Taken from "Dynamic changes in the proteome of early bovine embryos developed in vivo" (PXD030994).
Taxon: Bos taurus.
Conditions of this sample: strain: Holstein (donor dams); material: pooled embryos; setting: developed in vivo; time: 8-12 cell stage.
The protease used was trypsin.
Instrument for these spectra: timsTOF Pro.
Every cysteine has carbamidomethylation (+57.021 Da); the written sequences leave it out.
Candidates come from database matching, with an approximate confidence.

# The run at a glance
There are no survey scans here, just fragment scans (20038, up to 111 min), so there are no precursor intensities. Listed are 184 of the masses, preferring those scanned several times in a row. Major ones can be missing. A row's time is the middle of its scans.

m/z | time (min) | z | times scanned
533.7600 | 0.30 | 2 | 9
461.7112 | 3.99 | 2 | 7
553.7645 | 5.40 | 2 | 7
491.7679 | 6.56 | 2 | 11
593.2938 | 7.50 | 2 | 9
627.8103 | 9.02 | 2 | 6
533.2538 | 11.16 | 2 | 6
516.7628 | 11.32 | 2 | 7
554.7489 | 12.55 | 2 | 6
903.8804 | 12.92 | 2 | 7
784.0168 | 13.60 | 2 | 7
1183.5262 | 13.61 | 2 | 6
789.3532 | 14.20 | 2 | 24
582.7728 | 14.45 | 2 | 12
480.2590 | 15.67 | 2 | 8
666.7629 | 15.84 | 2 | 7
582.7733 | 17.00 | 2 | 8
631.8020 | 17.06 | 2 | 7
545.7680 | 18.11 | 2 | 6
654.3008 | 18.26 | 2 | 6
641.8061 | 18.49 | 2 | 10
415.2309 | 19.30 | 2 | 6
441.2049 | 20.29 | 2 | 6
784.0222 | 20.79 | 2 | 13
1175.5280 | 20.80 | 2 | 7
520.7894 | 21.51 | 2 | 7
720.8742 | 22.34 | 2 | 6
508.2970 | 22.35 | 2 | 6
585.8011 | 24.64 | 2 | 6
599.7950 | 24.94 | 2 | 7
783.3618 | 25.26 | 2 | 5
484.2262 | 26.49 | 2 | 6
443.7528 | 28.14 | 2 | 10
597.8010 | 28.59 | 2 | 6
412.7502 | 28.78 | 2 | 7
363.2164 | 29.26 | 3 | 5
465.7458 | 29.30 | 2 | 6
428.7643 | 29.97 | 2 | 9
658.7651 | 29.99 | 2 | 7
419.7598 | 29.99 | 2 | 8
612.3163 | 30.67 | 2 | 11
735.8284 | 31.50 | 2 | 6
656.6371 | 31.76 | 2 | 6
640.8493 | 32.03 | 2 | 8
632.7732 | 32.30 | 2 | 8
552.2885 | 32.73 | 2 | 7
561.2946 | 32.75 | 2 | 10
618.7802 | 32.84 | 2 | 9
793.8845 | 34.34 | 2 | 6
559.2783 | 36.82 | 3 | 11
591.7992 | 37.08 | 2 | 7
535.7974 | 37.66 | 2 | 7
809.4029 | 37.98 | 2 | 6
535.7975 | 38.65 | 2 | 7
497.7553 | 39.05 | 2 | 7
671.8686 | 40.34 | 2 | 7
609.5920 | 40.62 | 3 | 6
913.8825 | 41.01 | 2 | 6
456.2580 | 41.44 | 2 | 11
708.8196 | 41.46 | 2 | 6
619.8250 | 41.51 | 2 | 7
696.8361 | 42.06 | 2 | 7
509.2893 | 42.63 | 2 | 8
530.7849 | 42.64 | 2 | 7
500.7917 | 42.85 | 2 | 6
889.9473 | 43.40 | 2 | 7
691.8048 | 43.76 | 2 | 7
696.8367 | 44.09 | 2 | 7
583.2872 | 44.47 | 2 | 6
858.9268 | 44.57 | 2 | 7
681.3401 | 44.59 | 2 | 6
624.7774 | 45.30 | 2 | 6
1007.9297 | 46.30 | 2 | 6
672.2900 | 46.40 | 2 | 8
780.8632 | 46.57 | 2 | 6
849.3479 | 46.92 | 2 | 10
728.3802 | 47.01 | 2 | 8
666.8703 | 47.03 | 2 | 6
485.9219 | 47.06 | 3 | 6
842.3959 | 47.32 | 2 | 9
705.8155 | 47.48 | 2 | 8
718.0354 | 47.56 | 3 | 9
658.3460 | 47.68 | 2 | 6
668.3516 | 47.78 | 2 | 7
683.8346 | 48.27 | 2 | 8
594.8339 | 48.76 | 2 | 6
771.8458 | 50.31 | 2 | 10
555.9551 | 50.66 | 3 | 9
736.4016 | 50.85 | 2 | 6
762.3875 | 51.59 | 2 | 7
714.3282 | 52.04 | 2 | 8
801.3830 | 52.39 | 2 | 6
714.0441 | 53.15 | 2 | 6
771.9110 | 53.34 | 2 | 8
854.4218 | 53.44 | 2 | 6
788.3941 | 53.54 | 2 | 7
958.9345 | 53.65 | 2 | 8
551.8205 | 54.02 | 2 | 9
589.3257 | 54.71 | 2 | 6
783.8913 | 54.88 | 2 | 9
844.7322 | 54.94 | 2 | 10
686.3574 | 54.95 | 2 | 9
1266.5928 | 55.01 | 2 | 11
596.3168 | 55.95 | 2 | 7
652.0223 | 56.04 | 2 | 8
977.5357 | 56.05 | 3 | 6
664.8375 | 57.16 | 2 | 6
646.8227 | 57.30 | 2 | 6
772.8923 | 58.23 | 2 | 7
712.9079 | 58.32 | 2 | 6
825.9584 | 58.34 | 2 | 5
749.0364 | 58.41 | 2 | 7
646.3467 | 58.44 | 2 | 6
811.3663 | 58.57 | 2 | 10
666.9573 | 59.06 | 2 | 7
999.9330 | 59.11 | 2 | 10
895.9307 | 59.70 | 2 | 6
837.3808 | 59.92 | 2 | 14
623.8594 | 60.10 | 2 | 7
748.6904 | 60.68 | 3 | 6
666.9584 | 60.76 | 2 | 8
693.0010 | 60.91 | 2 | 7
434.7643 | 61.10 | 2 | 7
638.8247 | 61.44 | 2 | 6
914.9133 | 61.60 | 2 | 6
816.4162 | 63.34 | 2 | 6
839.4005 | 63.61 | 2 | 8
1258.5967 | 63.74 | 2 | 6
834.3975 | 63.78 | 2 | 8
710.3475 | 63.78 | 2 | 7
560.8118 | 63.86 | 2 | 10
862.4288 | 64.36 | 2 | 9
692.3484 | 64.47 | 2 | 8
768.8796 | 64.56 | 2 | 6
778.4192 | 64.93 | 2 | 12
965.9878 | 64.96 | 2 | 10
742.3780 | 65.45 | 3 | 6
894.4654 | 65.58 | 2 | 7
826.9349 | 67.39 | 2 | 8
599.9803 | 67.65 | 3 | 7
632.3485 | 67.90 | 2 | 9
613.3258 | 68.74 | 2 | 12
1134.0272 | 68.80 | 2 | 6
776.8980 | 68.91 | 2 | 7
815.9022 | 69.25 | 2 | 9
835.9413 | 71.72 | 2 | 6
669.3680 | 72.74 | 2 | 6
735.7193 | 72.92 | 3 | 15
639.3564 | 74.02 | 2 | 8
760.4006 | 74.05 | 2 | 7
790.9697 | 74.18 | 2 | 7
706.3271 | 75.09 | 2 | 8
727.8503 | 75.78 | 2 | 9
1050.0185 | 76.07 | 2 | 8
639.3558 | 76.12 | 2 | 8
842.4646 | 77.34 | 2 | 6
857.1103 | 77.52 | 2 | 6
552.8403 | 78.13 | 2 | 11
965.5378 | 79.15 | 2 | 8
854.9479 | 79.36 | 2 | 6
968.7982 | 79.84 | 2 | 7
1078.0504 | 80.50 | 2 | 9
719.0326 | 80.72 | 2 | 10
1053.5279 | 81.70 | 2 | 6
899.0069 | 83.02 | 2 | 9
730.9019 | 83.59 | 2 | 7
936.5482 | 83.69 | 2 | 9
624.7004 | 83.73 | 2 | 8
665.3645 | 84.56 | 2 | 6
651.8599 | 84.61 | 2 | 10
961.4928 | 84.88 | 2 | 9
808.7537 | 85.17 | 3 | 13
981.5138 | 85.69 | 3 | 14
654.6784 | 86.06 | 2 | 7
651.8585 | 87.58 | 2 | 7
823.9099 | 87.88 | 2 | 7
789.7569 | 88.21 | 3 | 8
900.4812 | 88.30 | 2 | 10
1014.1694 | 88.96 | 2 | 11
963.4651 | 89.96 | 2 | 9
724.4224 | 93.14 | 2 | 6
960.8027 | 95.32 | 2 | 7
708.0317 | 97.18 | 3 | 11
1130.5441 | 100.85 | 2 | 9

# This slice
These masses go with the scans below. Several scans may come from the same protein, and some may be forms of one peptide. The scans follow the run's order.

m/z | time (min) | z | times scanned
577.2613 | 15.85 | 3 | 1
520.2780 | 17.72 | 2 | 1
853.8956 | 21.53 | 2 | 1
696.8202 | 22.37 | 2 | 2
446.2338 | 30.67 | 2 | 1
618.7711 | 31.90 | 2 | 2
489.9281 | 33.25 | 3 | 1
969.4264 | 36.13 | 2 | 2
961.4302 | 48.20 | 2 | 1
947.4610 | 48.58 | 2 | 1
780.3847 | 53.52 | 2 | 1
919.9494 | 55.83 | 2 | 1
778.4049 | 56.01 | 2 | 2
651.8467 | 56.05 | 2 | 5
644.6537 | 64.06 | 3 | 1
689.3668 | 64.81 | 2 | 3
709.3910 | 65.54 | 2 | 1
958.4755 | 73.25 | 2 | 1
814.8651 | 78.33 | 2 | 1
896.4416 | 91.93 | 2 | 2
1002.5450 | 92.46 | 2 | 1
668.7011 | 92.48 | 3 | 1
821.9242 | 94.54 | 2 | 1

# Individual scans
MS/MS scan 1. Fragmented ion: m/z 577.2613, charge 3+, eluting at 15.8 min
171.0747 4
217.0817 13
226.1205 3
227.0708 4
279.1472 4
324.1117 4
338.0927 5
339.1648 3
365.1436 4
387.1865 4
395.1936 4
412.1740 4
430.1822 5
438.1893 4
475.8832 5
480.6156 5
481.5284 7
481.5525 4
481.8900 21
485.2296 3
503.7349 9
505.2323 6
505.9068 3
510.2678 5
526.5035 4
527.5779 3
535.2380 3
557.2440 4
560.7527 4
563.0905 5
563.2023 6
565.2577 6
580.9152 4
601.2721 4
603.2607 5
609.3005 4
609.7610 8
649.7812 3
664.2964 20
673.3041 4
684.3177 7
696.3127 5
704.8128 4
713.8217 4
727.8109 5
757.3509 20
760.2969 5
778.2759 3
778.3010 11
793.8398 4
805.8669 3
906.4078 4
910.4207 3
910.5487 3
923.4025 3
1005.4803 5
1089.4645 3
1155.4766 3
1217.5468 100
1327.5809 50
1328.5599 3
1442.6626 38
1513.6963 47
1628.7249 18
Proposed peptides:
1) TDAPQPDVKEDEEEK: 99%
From: Calnexin (CANX, A7Z066)
Assigned peaks: 217.08 is b2+, 387.19 is y3-H2O+, 560.75 is y9++, 664.30 is y11-H2O++, 673.30 is y11++, 684.32 is internal PDVKED, 727.81 is b13++, 757.35 is y13++, 760.30 is y6-H2O+, 778.30 is y6+, 805.87 is y14-H2O++, 906.41 is y7+, 1005.48 is y8+, 1217.55 is y10+, 1327.58 is y11-H2O+, 1442.66 is y12+, 1513.70 is y13+, 1628.72 is y14+

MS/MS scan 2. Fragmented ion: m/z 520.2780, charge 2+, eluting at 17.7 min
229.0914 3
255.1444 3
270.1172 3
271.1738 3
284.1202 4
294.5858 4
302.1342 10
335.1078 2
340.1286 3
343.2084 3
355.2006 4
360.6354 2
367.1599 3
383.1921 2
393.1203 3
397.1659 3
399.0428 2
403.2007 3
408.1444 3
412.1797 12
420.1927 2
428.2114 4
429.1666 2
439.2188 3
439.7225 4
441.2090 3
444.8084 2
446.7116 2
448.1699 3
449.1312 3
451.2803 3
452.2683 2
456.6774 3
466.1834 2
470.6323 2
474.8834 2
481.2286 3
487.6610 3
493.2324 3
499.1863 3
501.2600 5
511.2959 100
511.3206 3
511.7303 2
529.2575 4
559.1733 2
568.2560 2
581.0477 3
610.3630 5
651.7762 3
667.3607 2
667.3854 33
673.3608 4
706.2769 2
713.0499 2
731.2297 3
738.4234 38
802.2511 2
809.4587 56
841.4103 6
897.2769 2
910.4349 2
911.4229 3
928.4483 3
Proposed peptides:
1) TEAAGVPAAPR: 99%
From: Paralemmin 3 (PALM3, A0A3Q1LZW1)
Assigned peaks: 255.14 is y2-NH3+, 284.12 is b3-H2O+, 302.13 is b3+, 343.21 is y3+, 412.18 is b5-H2O+, 511.30 is y5+, 529.26 is b6+, 610.36 is y6+, 667.39 is y7+, 738.42 is y8+, 809.46 is y9+

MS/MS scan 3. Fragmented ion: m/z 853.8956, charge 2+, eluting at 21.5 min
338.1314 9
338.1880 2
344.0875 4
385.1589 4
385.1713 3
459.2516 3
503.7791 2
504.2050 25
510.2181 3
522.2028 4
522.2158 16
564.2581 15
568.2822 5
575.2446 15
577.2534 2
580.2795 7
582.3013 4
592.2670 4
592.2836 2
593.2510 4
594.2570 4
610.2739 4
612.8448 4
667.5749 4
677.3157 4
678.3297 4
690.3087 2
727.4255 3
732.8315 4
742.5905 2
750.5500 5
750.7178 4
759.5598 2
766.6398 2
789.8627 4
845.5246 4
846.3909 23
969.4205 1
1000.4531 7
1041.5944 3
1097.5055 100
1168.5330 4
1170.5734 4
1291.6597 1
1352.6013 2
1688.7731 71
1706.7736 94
Proposed peptides:
1) QPEPSAPPEGEEASGPK: 90%
From: Paralemmin 3 (PALM3, A0A3Q1LZW1)
Assigned peaks: 338.13 is b3-NH3+, 385.17 is internal EPSA, 459.25 is y5+, 510.22 is internal PPEGE, 522.22 is b5-NH3+, 592.27 is b6-H2O+, 593.25 is b6-NH3+, 610.27 is b6+, 690.31 is b7-NH3+, 732.83 is y15-NH3++, 789.86 is y16++, 1000.45 is y10+, 1097.51 is y11+, 1168.53 is y12+, 1352.60 is y14+, 1706.77 is p+

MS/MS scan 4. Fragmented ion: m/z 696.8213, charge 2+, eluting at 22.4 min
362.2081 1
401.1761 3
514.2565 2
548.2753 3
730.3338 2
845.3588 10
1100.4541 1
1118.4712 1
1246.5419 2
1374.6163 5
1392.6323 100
Proposed peptides:
1) REDLSEDWSQK: 99%
From: NLR family pyrin domain containing 8 (NLRP8, E1BL33)
Assigned peaks: 362.21 is y3+, 401.18 is b3+, 514.26 is b4+, 548.28 is y4+, 730.33 is b6+, 845.36 is b7+, 1100.45 is b9-H2O+, 1118.47 is b9+, 1246.54 is b10+, 1392.63 is p+

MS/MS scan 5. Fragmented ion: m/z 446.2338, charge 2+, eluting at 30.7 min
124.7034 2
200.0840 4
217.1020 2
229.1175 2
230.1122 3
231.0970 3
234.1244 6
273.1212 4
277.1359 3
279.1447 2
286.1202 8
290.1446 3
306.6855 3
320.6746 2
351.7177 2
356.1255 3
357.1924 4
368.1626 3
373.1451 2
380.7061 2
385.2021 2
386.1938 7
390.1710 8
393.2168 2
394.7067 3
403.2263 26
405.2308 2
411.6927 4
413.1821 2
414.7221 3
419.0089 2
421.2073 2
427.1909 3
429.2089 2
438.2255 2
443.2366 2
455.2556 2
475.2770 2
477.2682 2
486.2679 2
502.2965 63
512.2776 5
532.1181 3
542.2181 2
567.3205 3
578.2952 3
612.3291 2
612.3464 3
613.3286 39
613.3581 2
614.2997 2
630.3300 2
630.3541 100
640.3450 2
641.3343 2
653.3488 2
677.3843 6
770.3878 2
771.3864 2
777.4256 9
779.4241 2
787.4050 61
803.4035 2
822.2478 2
Proposed peptides:
1) NFQVLDR: 99%
From: NLR family pyrin domain containing 8 (NLRP8, E1BL33)
Assigned peaks: 229.12 is internal LD, 234.12 is a2+, 273.12 is y2-NH3+, 290.14 is y2+, 373.15 is b3-NH3+, 380.71 is y6-NH3++, 390.17 is b3+, 403.23 is y3+, 502.30 is y4+, 612.35 is y5-H2O+, 613.33 is y5-NH3+, 630.35 is y5+, 777.43 is y6+

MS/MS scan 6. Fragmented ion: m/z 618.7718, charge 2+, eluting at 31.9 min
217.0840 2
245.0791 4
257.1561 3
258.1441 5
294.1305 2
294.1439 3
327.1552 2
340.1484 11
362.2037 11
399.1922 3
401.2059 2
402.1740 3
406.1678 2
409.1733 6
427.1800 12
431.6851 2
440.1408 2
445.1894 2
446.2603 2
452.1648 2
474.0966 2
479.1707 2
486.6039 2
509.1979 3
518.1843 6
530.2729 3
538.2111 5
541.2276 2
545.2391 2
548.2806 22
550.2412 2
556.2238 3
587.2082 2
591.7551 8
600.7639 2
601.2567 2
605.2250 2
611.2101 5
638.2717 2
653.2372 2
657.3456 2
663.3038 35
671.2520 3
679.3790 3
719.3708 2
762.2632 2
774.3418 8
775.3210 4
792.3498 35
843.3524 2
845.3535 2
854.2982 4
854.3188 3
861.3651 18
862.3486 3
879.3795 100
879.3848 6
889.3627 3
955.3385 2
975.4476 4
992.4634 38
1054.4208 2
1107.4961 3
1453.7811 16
Compared with scan 4, the neutral mass is about 156.10 Da lighter. Recurring here: that scan's y3+ and y4+. Shifted by that mass: scan 4's b3+ to 245.08 (b2+ here).
Proposed peptides:
1) EDLSEDWSQK: 99%
From: NLR family pyrin domain containing 8 (NLRP8, E1BL33)
Assigned peaks: 217.08 is a2+, 245.08 is b2+, 258.14 is y2-NH3+, 340.15 is b3-H2O+, 362.20 is y3+, 402.17 is internal WSQ, 427.18 is b4-H2O+, 431.69 is y7-NH3++, 445.19 is b4+, 518.18 is internal SEDW, 530.27 is y4-H2O+, 545.24 is y9-H2O++, 548.28 is y4+, 556.22 is b5-H2O+, 663.30 is y5+, 671.25 is b6-H2O+, 774.34 is y6-H2O+, 775.32 is y6-NH3+, 792.35 is y6+, 861.37 is y7-H2O+, 862.35 is y7-NH3+, 879.38 is y7+, 975.45 is y8-NH3+, 992.46 is y8+, 1107.50 is y9+

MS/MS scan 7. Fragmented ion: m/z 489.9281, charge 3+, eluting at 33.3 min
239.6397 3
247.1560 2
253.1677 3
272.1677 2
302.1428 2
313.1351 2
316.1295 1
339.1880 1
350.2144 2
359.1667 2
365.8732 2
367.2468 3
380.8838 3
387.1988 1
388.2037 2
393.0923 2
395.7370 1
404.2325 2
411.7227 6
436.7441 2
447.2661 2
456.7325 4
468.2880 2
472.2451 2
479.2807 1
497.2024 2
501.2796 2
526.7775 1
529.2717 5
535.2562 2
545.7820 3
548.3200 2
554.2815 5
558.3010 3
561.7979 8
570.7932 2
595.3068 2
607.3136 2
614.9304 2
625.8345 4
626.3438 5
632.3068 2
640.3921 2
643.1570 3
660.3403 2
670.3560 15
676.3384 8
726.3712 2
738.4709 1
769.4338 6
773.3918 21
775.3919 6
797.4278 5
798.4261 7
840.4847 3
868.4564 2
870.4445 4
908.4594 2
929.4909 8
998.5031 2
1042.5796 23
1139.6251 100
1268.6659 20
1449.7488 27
Proposed peptides:
1) QAEPLRPFGEAPR: 99%
From: Glypican-1 (GPC1, G3X745)
Assigned peaks: 272.17 is y2+, 339.19 is b6-H2O++, 387.20 is y7++, 388.20 is b7-NH3++, 456.73 is y8-NH3++, 472.25 is y4+, 529.27 is y5+, 554.28 is b10-H2O++, 561.80 is y10-NH3++, 625.83 is y11-H2O++, 670.36 is y12++, 676.34 is y6+, 773.39 is y7+, 929.49 is y8+, 1042.58 is y9+, 1139.63 is y10+, 1268.67 is y11+

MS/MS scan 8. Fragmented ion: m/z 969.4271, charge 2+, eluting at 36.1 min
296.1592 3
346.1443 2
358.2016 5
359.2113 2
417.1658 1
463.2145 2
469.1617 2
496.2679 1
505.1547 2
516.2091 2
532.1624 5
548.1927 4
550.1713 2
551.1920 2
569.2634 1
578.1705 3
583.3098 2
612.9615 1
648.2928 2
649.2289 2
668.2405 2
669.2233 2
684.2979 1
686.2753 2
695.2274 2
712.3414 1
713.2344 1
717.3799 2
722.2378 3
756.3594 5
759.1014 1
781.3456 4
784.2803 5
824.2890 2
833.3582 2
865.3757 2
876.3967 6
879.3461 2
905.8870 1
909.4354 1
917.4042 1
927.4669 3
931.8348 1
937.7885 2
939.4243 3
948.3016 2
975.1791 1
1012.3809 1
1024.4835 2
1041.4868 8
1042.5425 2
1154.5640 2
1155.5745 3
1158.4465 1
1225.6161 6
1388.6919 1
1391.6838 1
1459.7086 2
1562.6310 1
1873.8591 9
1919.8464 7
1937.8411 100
Proposed peptides:
1) DAEM(+15.99)SYAIDGLSSSHPNK: 90%
From: Urotensin 2B (UTS2B, E1BJI3)
Assigned peaks: 358.20 is y3+, 463.21 is internal YAID, 532.16 is b5-H2O+, 550.17 is b5+, 695.23 is b6-H2O+, 713.23 is b6+, 756.36 is y7+, 784.28 is b7+, 833.36 is b8-CH4SO+, 876.40 is y16++, 879.35 is b8-H2O+, 909.44 is y9-NH3+, 1012.38 is b9+, 1024.48 is y10-NH3+, 1041.49 is y10+, 1154.56 is y11+, 1225.62 is y12+, 1388.69 is y13+, 1562.63 is b15-H2O+, 1937.84 is p+

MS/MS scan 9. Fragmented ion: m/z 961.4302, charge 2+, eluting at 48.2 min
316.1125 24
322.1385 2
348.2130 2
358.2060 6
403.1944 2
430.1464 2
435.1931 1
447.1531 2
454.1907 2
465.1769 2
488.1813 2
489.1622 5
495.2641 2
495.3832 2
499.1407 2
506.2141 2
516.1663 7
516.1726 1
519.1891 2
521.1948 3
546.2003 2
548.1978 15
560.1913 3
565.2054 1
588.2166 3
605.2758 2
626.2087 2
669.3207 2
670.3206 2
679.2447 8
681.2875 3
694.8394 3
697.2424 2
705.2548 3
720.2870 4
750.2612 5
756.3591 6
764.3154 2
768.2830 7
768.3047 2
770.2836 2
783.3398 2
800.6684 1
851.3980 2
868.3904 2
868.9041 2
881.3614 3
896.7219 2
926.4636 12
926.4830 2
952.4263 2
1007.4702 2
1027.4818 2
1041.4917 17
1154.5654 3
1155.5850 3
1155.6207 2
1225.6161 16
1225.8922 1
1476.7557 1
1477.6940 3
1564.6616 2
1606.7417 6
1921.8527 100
Relative to scan 8, the neutral mass is about 15.99 Da lighter. Recurring here: scan 8's y3+, y7+, y10+, y11+ and y12+. Moved by the same mass, divided by the ion's charge: that scan's b6+ to 697.24, b7+ to 768.28, y16++ to 868.39.
Proposed peptides:
1) DAEMSYAIDGLSSSHPNK: 99%
From: Urotensin 2B (UTS2B, E1BJI3)
Assigned peaks: 316.11 is b3+, 322.14 is internal SYA, 358.21 is y3+, 447.15 is b4+, 495.26 is y4+, 516.17 is b5-H2O+, 669.32 is y6+, 679.24 is b6-H2O+, 694.84 is y13++, 697.24 is b6+, 750.26 is b7-H2O+, 756.36 is y7+, 768.28 is b7+, 868.39 is y16++, 881.36 is b8+, 926.46 is y9+, 952.43 is p-H2O++, 1041.49 is y10+, 1154.57 is y11+, 1225.62 is y12+, 1564.66 is b15+, 1606.74 is y15+, 1921.85 is p+

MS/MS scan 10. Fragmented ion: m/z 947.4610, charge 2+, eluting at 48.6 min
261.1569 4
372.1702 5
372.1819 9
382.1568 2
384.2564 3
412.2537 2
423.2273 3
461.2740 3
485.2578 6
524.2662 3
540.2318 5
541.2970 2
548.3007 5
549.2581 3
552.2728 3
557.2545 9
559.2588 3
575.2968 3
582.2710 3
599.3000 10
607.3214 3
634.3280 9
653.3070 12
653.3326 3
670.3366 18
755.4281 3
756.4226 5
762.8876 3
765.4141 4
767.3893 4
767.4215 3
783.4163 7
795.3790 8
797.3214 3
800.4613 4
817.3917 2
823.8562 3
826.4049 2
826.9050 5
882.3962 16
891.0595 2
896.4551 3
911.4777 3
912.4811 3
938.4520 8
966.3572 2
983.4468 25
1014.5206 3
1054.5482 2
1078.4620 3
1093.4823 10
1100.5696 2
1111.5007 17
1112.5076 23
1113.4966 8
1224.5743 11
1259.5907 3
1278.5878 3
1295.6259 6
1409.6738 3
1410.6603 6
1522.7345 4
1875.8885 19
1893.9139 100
Proposed peptides:
1) LEELNALQTSCSSSINK: 99%
From: Transmembrane protein 120B (TMEM120B, A6QPF8)
Assigned peaks: 261.16 is y2+, 372.18 is b3+, 412.25 is internal LNAL, 461.27 is y4+, 485.26 is b4+, 548.30 is y5+, 582.27 is b5-NH3+, 599.30 is b5+, 653.31 is b6-NH3+, 670.34 is b6+, 755.43 is a7+, 765.41 is b7-H2O+, 783.42 is b7+, 795.38 is y7+, 817.39 is y15-H2O++, 826.40 is y15++, 826.91 is y15++ 13C, 882.40 is y8+, 911.48 is b8+, 912.48 is b8+ 13C, 938.45 is p-H2O++, 983.45 is y9+, 1093.48 is y10-H2O+, 1111.50 is y10+, 1112.51 is y10+ 13C, 1224.57 is y11+, 1259.59 is b11+, 1278.59 is y12-NH3+, 1295.63 is y12+, 1409.67 is y13+, 1522.73 is y14+, 1893.91 is p+

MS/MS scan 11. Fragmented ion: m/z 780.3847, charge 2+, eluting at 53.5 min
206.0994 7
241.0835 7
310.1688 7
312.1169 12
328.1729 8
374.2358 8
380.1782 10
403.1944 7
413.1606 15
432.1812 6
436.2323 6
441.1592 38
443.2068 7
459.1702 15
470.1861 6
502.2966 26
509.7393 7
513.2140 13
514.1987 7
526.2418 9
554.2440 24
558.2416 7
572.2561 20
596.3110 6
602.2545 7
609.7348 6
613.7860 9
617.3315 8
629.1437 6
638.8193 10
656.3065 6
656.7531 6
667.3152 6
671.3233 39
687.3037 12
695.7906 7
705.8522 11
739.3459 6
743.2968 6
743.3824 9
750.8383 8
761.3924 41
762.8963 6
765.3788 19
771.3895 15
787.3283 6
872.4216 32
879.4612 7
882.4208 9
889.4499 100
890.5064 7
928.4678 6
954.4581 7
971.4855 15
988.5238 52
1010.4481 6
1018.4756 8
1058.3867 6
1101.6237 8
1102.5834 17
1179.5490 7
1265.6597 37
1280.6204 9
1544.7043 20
Proposed peptides:
1) EEAELVQQMGANIK: 90%
From: Transmembrane protein 120B (TMEM120B, A6QPF8)
Assigned peaks: 241.08 is b2-H2O+, 312.12 is b3-H2O+, 374.24 is y3+, 441.16 is b4-H2O+, 459.17 is b4+, 502.30 is y5+, 554.24 is b5-H2O+, 572.26 is b5+, 671.32 is b6+, 761.39 is y7+, 771.39 is p-H2O++, 872.42 is y8-NH3+, 889.45 is y8+, 971.49 is y9-NH3+, 988.52 is y9+, 1101.62 is y10+

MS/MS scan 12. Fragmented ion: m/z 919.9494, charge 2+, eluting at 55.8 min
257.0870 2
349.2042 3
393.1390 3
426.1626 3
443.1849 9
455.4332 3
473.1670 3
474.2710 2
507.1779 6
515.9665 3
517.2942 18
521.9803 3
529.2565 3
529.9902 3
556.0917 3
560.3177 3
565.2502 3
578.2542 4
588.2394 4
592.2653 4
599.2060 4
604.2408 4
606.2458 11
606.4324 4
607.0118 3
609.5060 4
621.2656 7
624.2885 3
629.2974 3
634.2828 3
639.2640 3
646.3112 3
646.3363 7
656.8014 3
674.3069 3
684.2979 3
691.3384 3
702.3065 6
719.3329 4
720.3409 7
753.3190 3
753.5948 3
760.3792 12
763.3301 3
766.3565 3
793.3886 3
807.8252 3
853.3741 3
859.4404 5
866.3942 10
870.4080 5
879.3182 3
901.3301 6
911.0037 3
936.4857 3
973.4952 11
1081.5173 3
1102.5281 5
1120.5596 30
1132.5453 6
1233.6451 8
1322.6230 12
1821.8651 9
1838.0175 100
Proposed peptides:
1) VNNDYIFNVNEPATTK: 99%
From: Dihydroxyacetone phosphate acyltransferase (GNPAT, A4IF87)
Assigned peaks: 349.20 is y3+, 393.14 is internal NDY, 426.16 is b4-NH3+, 443.18 is b4+, 474.27 is internal IFNV, 507.18 is internal NNDY, 517.29 is y5+, 578.25 is a5+, 588.24 is b5-H2O+, 606.25 is b5+, 629.30 is y6-NH3+, 646.34 is y6+, 691.34 is a6+, 702.31 is b6-NH3+, 719.33 is b6+, 760.38 is y7+, 859.44 is y8+, 866.39 is b7+, 870.41 is y15++, 973.50 is y9+, 1102.53 is y10-H2O+, 1120.56 is y10+, 1233.65 is y11+

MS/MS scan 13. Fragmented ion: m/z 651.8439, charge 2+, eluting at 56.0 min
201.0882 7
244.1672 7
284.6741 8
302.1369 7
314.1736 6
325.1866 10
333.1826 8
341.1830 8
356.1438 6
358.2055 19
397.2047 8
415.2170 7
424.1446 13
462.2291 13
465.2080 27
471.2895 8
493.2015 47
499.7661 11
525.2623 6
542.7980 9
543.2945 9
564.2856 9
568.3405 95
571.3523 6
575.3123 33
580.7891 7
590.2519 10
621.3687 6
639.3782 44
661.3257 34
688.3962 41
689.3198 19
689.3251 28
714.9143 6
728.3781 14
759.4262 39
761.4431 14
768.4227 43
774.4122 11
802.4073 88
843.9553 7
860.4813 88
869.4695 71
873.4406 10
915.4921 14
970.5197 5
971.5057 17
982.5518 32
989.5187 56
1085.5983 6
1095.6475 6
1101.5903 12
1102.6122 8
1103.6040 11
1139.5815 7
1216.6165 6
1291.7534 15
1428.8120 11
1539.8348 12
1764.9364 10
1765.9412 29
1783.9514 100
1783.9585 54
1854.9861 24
Proposed peptides:
1) AELETALLEGTR: 99%
From: Glypican-1 (GPC1, G3X745)
Assigned peaks: 201.09 is b2+, 314.17 is b3+, 333.18 is y3+, 415.22 is internal LETA, 462.23 is y4+, 542.80 is y10-H2O++, 543.29 is y10-NH3++, 575.31 is y5+, 688.40 is y6+, 728.38 is b7+, 759.43 is y7+, 860.48 is y8+, 970.52 is b9+, 971.51 is y9-H2O+, 989.52 is y9+, 1085.60 is y10-NH3+, 1102.61 is y10+
Looks chimeric with: VAPEEHPVLLTEAPLNPK, charge 3, m/z 652.02; its peaks: 358.21 is y3+, 397.20 is b4+, 471.29 is y4+, 568.34 is y5+, 639.38 is y6+, 768.42 is y7+, 869.47 is y8+, 982.55 is y9+, 1291.75 is y12+, 1428.81 is y13+, 1783.95 is y16+, 1854.99 is y17+

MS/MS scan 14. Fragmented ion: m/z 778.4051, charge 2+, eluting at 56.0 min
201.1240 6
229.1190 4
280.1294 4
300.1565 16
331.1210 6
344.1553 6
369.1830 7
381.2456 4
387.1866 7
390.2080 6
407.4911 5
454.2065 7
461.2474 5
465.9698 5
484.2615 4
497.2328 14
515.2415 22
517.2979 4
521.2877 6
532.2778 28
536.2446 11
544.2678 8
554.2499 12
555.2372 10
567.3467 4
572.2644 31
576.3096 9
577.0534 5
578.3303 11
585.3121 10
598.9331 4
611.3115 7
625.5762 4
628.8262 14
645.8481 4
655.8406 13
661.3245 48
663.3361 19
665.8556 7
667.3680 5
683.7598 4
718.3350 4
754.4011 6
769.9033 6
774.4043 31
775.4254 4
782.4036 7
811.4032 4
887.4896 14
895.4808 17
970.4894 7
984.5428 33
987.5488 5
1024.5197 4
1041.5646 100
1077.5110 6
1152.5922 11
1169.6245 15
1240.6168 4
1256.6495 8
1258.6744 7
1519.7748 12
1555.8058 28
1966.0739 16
Proposed peptides:
1) DLASQGPLLEAAQSR: 99%
From: Hydroxysteroid 17-beta dehydrogenase 1 (HSD17B1, G3MXL9)
Assigned peaks: 201.12 is a2+, 229.12 is b2+, 300.16 is b3+, 344.16 is internal ASQG, 369.18 is b4-H2O+, 381.25 is internal GPLL, 387.19 is b4+, 390.21 is y3+, 461.25 is y4+, 484.26 is y9-NH3++, 497.23 is b5-H2O+, 515.24 is b5+, 521.29 is y10++, 532.28 is y5+, 544.27 is a6+, 554.25 is b6-H2O+, 555.24 is b6-NH3+, 572.26 is b6+, 576.31 is y11-H2O++, 585.31 is y11++, 628.83 is y12++, 655.84 is y13-NH3++, 661.32 is y6+, 754.40 is a8+, 769.90 is p-NH3++, 774.40 is y7+, 782.40 is b8+, 887.49 is y8+, 895.48 is b9+, 984.54 is y9+, 1024.52 is b10+, 1041.56 is y10+, 1152.59 is y11-NH3+, 1169.62 is y11+, 1256.65 is y12+, 1555.81 is p+

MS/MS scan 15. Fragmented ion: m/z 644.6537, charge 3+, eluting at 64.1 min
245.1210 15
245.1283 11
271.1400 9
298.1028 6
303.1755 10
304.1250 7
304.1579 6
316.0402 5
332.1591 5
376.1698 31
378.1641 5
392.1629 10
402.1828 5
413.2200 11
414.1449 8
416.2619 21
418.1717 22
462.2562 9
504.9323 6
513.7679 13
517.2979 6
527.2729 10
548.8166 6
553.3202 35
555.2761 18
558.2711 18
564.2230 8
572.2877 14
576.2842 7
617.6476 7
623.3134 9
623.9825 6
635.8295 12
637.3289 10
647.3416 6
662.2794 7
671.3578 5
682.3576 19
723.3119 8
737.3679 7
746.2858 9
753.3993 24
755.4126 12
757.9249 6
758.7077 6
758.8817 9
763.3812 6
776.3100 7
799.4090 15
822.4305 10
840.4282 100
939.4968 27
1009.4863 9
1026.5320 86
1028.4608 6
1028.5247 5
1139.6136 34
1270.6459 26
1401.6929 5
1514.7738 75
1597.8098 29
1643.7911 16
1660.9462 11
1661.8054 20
Proposed peptides:
1) NGVM(+15.99)PFMLSVSAEHLQR: 99%
From: NLR family pyrin domain containing 8 (NLRP8, E1BL33)
Assigned peaks: 245.13 is internal PF, 271.14 is b3+, 303.18 is y2+, 376.17 is internal PFM, 392.16 is internal M(+15.99)PF, 416.26 is y3+, 418.17 is b4+, 513.77 is y9++, 553.32 is y4+, 576.28 is internal PFMLS, 635.83 is y11++, 682.36 is y5+, 753.40 is y6+, 776.31 is b7-NH3+, 822.43 is y7-H2O+, 840.43 is y7+, 939.50 is y8+, 1009.49 is y9-NH3+, 1026.53 is y9+, 1028.52 is b10-CH4SO+, 1139.61 is y10+, 1270.65 is y11+, 1514.77 is y13+, 1597.81 is y14-CH4SO+, 1643.79 is y14-H2O+, 1661.81 is y14+

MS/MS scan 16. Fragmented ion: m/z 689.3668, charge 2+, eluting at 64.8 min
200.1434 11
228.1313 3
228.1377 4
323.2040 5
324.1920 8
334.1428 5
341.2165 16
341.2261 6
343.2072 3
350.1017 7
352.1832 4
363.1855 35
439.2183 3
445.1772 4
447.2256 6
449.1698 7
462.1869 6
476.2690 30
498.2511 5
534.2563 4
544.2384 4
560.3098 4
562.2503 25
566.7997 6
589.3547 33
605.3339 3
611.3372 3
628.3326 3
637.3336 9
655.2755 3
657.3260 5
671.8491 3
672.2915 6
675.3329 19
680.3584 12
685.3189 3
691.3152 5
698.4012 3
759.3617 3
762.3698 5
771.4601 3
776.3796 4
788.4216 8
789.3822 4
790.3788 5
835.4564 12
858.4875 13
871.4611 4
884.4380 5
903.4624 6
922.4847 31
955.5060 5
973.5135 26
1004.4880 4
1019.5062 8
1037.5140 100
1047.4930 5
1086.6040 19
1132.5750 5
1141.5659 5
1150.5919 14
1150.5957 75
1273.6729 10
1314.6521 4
Proposed peptides:
1) NLLDSM(+15.99)VLITDK: 99%
From: Glypican-1 (GPC1, G3X745)
Assigned peaks: 228.13 is b2+, 323.20 is b3-H2O+, 324.19 is b3-NH3+, 334.14 is internal SM(+15.99)V, 341.22 is b3+, 350.10 is internal DSM(+15.99), 363.19 is y3+, 439.22 is b4-NH3+, 447.23 is internal SM(+15.99)VL, 449.17 is internal DSM(+15.99)V, 476.27 is y4+, 566.80 is y10-H2O++, 589.35 is y5+, 680.36 is p-H2O++, 771.46 is y7-CH4SO+, 789.38 is b7+, 835.46 is y7+, 858.49 is y8-CH4SO+, 922.48 is y8+, 973.51 is y9-CH4SO+, 1019.51 is y9-H2O+, 1037.51 is y9+, 1086.60 is y10-CH4SO+, 1150.60 is y10+

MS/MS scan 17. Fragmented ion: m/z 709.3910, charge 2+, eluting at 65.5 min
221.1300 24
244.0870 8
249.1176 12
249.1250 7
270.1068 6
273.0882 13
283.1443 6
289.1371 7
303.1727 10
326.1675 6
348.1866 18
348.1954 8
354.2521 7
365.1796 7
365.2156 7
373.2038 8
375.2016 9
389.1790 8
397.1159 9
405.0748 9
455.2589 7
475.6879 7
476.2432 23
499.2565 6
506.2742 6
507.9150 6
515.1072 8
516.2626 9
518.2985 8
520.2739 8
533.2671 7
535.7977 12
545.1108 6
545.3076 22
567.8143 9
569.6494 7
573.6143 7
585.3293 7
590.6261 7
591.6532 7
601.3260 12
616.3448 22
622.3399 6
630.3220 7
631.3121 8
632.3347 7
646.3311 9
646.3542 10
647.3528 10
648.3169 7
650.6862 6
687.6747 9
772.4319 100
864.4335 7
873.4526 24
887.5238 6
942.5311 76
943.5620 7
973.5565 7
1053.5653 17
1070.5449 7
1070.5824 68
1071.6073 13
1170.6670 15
Proposed peptides:
1) TFVQGLGVAGDVVR: 99%
From: Glypican-1 (GPC1, G3X745)
Assigned peaks: 221.13 is a2+, 249.13 is b2+, 348.20 is b3+, 375.20 is internal FVQ, 476.24 is b4+, 533.27 is b5+, 535.80 is y11++, 545.31 is y5+, 585.33 is y12++, 616.34 is y6+, 646.35 is b6+, 772.43 is y8+, 942.53 is y10+, 1053.57 is y11-NH3+, 1070.58 is y11+

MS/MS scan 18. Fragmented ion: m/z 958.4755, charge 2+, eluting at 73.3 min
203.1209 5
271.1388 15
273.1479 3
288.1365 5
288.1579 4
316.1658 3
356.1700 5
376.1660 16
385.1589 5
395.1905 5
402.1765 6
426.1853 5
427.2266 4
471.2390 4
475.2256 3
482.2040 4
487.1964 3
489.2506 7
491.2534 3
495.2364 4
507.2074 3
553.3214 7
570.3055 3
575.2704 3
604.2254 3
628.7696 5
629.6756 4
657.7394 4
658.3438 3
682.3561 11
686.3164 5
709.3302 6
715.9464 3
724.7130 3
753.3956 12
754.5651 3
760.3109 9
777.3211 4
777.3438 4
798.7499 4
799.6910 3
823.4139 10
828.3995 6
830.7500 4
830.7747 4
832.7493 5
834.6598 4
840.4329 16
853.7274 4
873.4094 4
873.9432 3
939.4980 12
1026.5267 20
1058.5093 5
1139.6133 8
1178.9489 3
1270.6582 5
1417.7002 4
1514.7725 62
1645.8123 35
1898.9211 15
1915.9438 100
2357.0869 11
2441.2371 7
Relative to scan 15, the neutral mass is about 16.00 Da lighter. Shared peaks include that scan's y5+, y6+, y7+, y8+, y9+, y10+, y11+ and y13+. Shifted by that mass: scan 15's b4+ to 402.18, y14+ to 1645.81.
Proposed peptides:
1) NGVMPFMLSVSAEHLQR: 99%
From: NLR family pyrin domain containing 8 (NLRP8, E1BL33)
Assigned peaks: 271.14 is b3+, 288.14 is internal GVM, 376.17 is internal MPF, 385.16 is b4-NH3+, 402.18 is b4+, 482.20 is b5-NH3+, 489.25 is internal PFML, 507.21 is internal MPFM, 553.32 is y4+, 570.31 is y10++, 682.36 is y5+, 753.40 is y6+, 760.31 is b7-NH3+, 777.34 is b7+, 823.41 is y14++, 840.43 is y7+, 873.41 is b8-NH3+, 939.50 is y8+, 1026.53 is y9+, 1058.51 is b10-H2O+, 1139.61 is y10+, 1270.66 is y11+, 1417.70 is y12+, 1514.77 is y13+, 1645.81 is y14+, 1915.94 is p+

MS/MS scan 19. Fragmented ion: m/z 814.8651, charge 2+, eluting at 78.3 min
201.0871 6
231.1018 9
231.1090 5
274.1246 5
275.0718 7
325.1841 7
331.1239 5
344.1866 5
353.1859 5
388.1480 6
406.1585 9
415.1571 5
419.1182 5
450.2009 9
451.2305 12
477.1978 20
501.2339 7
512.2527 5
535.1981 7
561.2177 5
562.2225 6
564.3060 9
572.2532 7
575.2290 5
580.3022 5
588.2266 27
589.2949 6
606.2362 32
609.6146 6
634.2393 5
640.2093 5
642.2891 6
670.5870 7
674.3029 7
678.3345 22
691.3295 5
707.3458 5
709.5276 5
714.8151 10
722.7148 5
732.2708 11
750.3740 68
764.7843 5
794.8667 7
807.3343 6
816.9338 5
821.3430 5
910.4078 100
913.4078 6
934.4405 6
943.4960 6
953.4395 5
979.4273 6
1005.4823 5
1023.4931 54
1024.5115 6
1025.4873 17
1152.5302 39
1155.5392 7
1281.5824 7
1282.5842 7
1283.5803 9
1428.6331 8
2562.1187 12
Proposed peptides:
1) AEFEELCADLFER: 99%
From: Hypoxia up-regulated protein 1 (HYOU1, A0A3Q1MJM1)
Assigned peaks: 201.09 is b2+, 388.15 is internal EFE-H2O, 406.16 is internal EFE, 451.23 is y3+, 477.20 is b4+, 512.25 is y8++, 564.31 is y4+, 588.23 is b5-H2O+, 606.24 is b5+, 714.82 is y11++, 750.37 is y6+, 910.41 is y7+, 1005.48 is y8-H2O+, 1023.49 is y8+, 1152.53 is y9+, 1281.58 is y10+, 1282.58 is y10+ 13C, 1283.58 is y10+ 13C2, 1428.63 is y11+

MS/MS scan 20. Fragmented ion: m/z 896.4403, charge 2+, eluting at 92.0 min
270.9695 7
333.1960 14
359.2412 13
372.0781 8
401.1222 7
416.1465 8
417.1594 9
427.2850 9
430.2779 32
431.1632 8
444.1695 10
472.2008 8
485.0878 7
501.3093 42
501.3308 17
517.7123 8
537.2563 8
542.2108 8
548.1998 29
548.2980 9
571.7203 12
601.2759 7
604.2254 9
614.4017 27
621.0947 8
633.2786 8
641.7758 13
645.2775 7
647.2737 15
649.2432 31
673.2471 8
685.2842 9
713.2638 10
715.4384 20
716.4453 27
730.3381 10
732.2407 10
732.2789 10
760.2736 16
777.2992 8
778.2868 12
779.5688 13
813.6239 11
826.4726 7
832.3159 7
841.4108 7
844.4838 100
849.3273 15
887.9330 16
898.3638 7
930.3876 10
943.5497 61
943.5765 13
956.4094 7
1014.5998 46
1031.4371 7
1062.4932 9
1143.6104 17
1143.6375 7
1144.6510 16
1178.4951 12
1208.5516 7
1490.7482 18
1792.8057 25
Proposed peptides:
1) DSVMDTEAVETLAAALR: 99%
From: NLR family pyrin domain containing 8 (NLRP8, E1BL33)
Assigned peaks: 359.24 is y3+, 417.16 is internal DTEA, 430.28 is y4+, 501.31 is y5+, 548.20 is b5+, 614.40 is y6+, 649.24 is b6+, 715.44 is y7+, 760.27 is b7-H2O+, 778.29 is b7+, 826.47 is y8-H2O+, 844.48 is y8+, 849.33 is b8+, 887.93 is p-NH3++, 930.39 is b9-H2O+, 943.55 is y9+, 1014.60 is y10+, 1143.64 is y11+, 1178.50 is b11+, 1490.75 is y14+

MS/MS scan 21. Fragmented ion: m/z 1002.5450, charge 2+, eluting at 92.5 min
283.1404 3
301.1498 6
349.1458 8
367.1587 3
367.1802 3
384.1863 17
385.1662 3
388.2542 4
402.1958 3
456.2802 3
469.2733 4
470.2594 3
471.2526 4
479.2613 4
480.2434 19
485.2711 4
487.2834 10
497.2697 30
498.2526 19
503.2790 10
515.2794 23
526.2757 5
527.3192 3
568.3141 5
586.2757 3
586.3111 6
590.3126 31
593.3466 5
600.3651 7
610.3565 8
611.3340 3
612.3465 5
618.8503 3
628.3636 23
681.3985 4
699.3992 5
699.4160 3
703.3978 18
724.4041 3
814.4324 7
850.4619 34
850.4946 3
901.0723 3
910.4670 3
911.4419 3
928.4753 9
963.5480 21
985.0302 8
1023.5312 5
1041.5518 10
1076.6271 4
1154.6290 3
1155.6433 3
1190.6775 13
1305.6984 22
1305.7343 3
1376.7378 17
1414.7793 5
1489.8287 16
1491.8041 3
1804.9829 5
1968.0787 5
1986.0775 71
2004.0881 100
Proposed peptides:
1) QATTIIADNIIFLSDQIK: 99%
From: Single-stranded DNA-binding protein, mitochondrial (SSBP1, A0AAA9SBD1)
Assigned peaks: 283.14 is b3-H2O+, 301.15 is b3+, 384.19 is b4-H2O+, 385.17 is b4-NH3+, 388.25 is y3+, 402.20 is b4+, 485.27 is y4-H2O+, 487.28 is a5+, 497.27 is b5-H2O+, 498.25 is b5-NH3+, 503.28 is y4+, 515.28 is b5+, 590.31 is y5+, 600.37 is a6+, 610.36 is b6-H2O+, 611.33 is b6-NH3+, 628.36 is b6+, 681.40 is b7-H2O+, 699.40 is b7+, 703.40 is y6+, 814.43 is b8+, 850.46 is y7+, 910.47 is b9-H2O+, 911.44 is b9-NH3+, 928.48 is b9+, 963.55 is y8+, 1023.53 is b10-H2O+, 1041.55 is b10+, 1076.63 is y9+, 1154.63 is b11+, 1190.68 is y10+, 1305.70 is y11+, 1376.74 is y12+, 1414.78 is b13+, 1489.83 is y13+, 1804.98 is y16+, 2004.09 is p+

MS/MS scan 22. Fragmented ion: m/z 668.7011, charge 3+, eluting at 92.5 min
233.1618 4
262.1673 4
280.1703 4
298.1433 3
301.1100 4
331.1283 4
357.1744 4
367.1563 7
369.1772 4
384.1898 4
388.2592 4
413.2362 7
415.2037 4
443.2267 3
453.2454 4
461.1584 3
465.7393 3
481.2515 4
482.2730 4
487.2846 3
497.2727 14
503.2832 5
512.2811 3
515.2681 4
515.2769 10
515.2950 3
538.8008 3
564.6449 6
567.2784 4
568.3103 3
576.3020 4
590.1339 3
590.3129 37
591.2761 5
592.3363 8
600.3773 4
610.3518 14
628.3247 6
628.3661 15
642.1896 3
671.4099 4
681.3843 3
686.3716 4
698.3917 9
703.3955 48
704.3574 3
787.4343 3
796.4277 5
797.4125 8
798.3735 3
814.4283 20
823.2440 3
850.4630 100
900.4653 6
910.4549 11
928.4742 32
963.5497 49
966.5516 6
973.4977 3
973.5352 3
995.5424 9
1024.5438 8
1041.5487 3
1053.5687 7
Same neutral mass as scan 21, at another charge and at about the same time. Shared peaks include scan 21's b9+, b10+, y3+, y4+, y5+, y6+, y7+ and y8+.
Proposed peptides:
1) QATTIIADNIIFLSDQIK: 99%
From: Single-stranded DNA-binding protein, mitochondrial (SSBP1, A0AAA9SBD1)
Assigned peaks: 357.17 is internal DQI, 384.19 is b4-H2O+, 388.26 is y3+, 413.24 is internal IIAD, 482.27 is y8++, 487.28 is a5+, 497.27 is b5-H2O+, 503.28 is y4+, 515.28 is b5+, 590.31 is y5+, 610.35 is b6-H2O+, 628.37 is b6+, 681.38 is b7-H2O+, 686.37 is y6-NH3+, 703.40 is y6+, 796.43 is b8-H2O+, 797.41 is b8-NH3+, 814.43 is b8+, 850.46 is y7+, 910.45 is b9-H2O+, 928.47 is b9+, 963.55 is y8+, 1024.54 is b10-NH3+, 1041.55 is b10+

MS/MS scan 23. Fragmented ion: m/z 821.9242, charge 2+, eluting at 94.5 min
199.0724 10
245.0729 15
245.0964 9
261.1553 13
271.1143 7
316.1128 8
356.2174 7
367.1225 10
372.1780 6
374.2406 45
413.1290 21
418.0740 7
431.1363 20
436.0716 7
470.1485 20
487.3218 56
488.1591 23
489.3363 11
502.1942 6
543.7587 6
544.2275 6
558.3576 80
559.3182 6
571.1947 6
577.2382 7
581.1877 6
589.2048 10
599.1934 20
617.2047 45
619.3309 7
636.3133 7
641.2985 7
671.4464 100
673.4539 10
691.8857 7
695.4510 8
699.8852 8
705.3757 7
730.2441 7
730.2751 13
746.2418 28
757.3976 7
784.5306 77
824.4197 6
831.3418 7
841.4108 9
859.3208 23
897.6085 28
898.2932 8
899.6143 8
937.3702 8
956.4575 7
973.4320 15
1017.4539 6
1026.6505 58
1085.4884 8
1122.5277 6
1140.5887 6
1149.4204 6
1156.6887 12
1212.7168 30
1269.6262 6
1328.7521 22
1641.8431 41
Proposed peptides:
1) EDADGEELLLALLNK: 99%
From: Urotensin 2B (UTS2B, E1BJI3)
Assigned peaks: 245.07 is b2+, 261.16 is y2+, 316.11 is b3+, 356.22 is internal ELL, 374.24 is y3+, 413.13 is b4-H2O+, 431.14 is b4+, 470.15 is b5-H2O+, 487.32 is y4+, 488.16 is b5+, 558.36 is y5+, 589.20 is a6+, 599.19 is b6-H2O+, 617.20 is b6+, 671.45 is y6+, 699.89 is y13++, 746.24 is b7+, 757.40 is y14++, 784.53 is y7+, 859.32 is b8+, 897.61 is y8+, 1026.65 is y9+, 1085.49 is b10+, 1212.72 is y11+, 1269.63 is b12+

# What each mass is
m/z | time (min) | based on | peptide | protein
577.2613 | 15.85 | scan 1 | TDAPQPDVKEDEEEK | CANX
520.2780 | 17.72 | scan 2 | TEAAGVPAAPR | PALM3
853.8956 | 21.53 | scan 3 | QPEPSAPPEGEEASGPK | PALM3
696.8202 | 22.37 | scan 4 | REDLSEDWSQK | NLRP8
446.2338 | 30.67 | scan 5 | NFQVLDR | NLRP8
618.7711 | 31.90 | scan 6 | EDLSEDWSQK | NLRP8
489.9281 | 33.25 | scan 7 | QAEPLRPFGEAPR | GPC1
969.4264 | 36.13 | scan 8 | DAEM(+15.99)SYAIDGLSSSHPNK | UTS2B
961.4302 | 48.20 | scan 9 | DAEMSYAIDGLSSSHPNK | UTS2B
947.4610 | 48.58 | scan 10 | LEELNALQTSCSSSINK | TMEM120B
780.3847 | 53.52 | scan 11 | EEAELVQQMGANIK | TMEM120B
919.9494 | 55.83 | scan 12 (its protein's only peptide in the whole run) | VNNDYIFNVNEPATTK | GNPAT (rests on one peptide)
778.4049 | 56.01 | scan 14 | DLASQGPLLEAAQSR | HSD17B1
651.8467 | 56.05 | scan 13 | AELETALLEGTR | GPC1
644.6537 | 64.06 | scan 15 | NGVM(+15.99)PFMLSVSAEHLQR | NLRP8
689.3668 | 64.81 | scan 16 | NLLDSM(+15.99)VLITDK | GPC1
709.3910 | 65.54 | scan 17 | TFVQGLGVAGDVVR | GPC1
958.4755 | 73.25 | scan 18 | NGVMPFMLSVSAEHLQR | NLRP8
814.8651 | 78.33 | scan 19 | AEFEELCADLFER | HYOU1
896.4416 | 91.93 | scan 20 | DSVMDTEAVETLAAALR | NLRP8
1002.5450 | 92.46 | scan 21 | QATTIIADNIIFLSDQIK | SSBP1
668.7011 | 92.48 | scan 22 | QATTIIADNIIFLSDQIK | SSBP1
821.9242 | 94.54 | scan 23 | EDADGEELLLALLNK | UTS2B

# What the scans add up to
- Scans 2 and 3: 2 peptides of Paralemmin 3 (PALM3, A0A3Q1LZW1). These scans cover residues 176-186 and 736-752 of its 762 residues.
- Scans 4, 5, 6, 15, 18 and 20: 5 peptides of NLR family pyrin domain containing 8 (NLRP8, E1BL33). These scans cover residues 40-56, 301-311, 531-537 and 714-730 of its 1061 residues.
- Scans 7, 13, 16 and 17: 4 peptides of Glypican-1 (GPC1, G3X745). These scans cover residues 83-94, 195-207, 222-235 and 292-303 of its 559 residues.
- Scans 8, 9 and 23: 2 peptides of Urotensin 2B (UTS2B, E1BJI3). These scans cover residues 43-57 and 93-110 of its 119 residues.
- Scans 10 and 11: 2 peptides of Transmembrane protein 120B (TMEM120B, A6QPF8). These scans cover residues 33-49 and 71-84 of its 339 residues.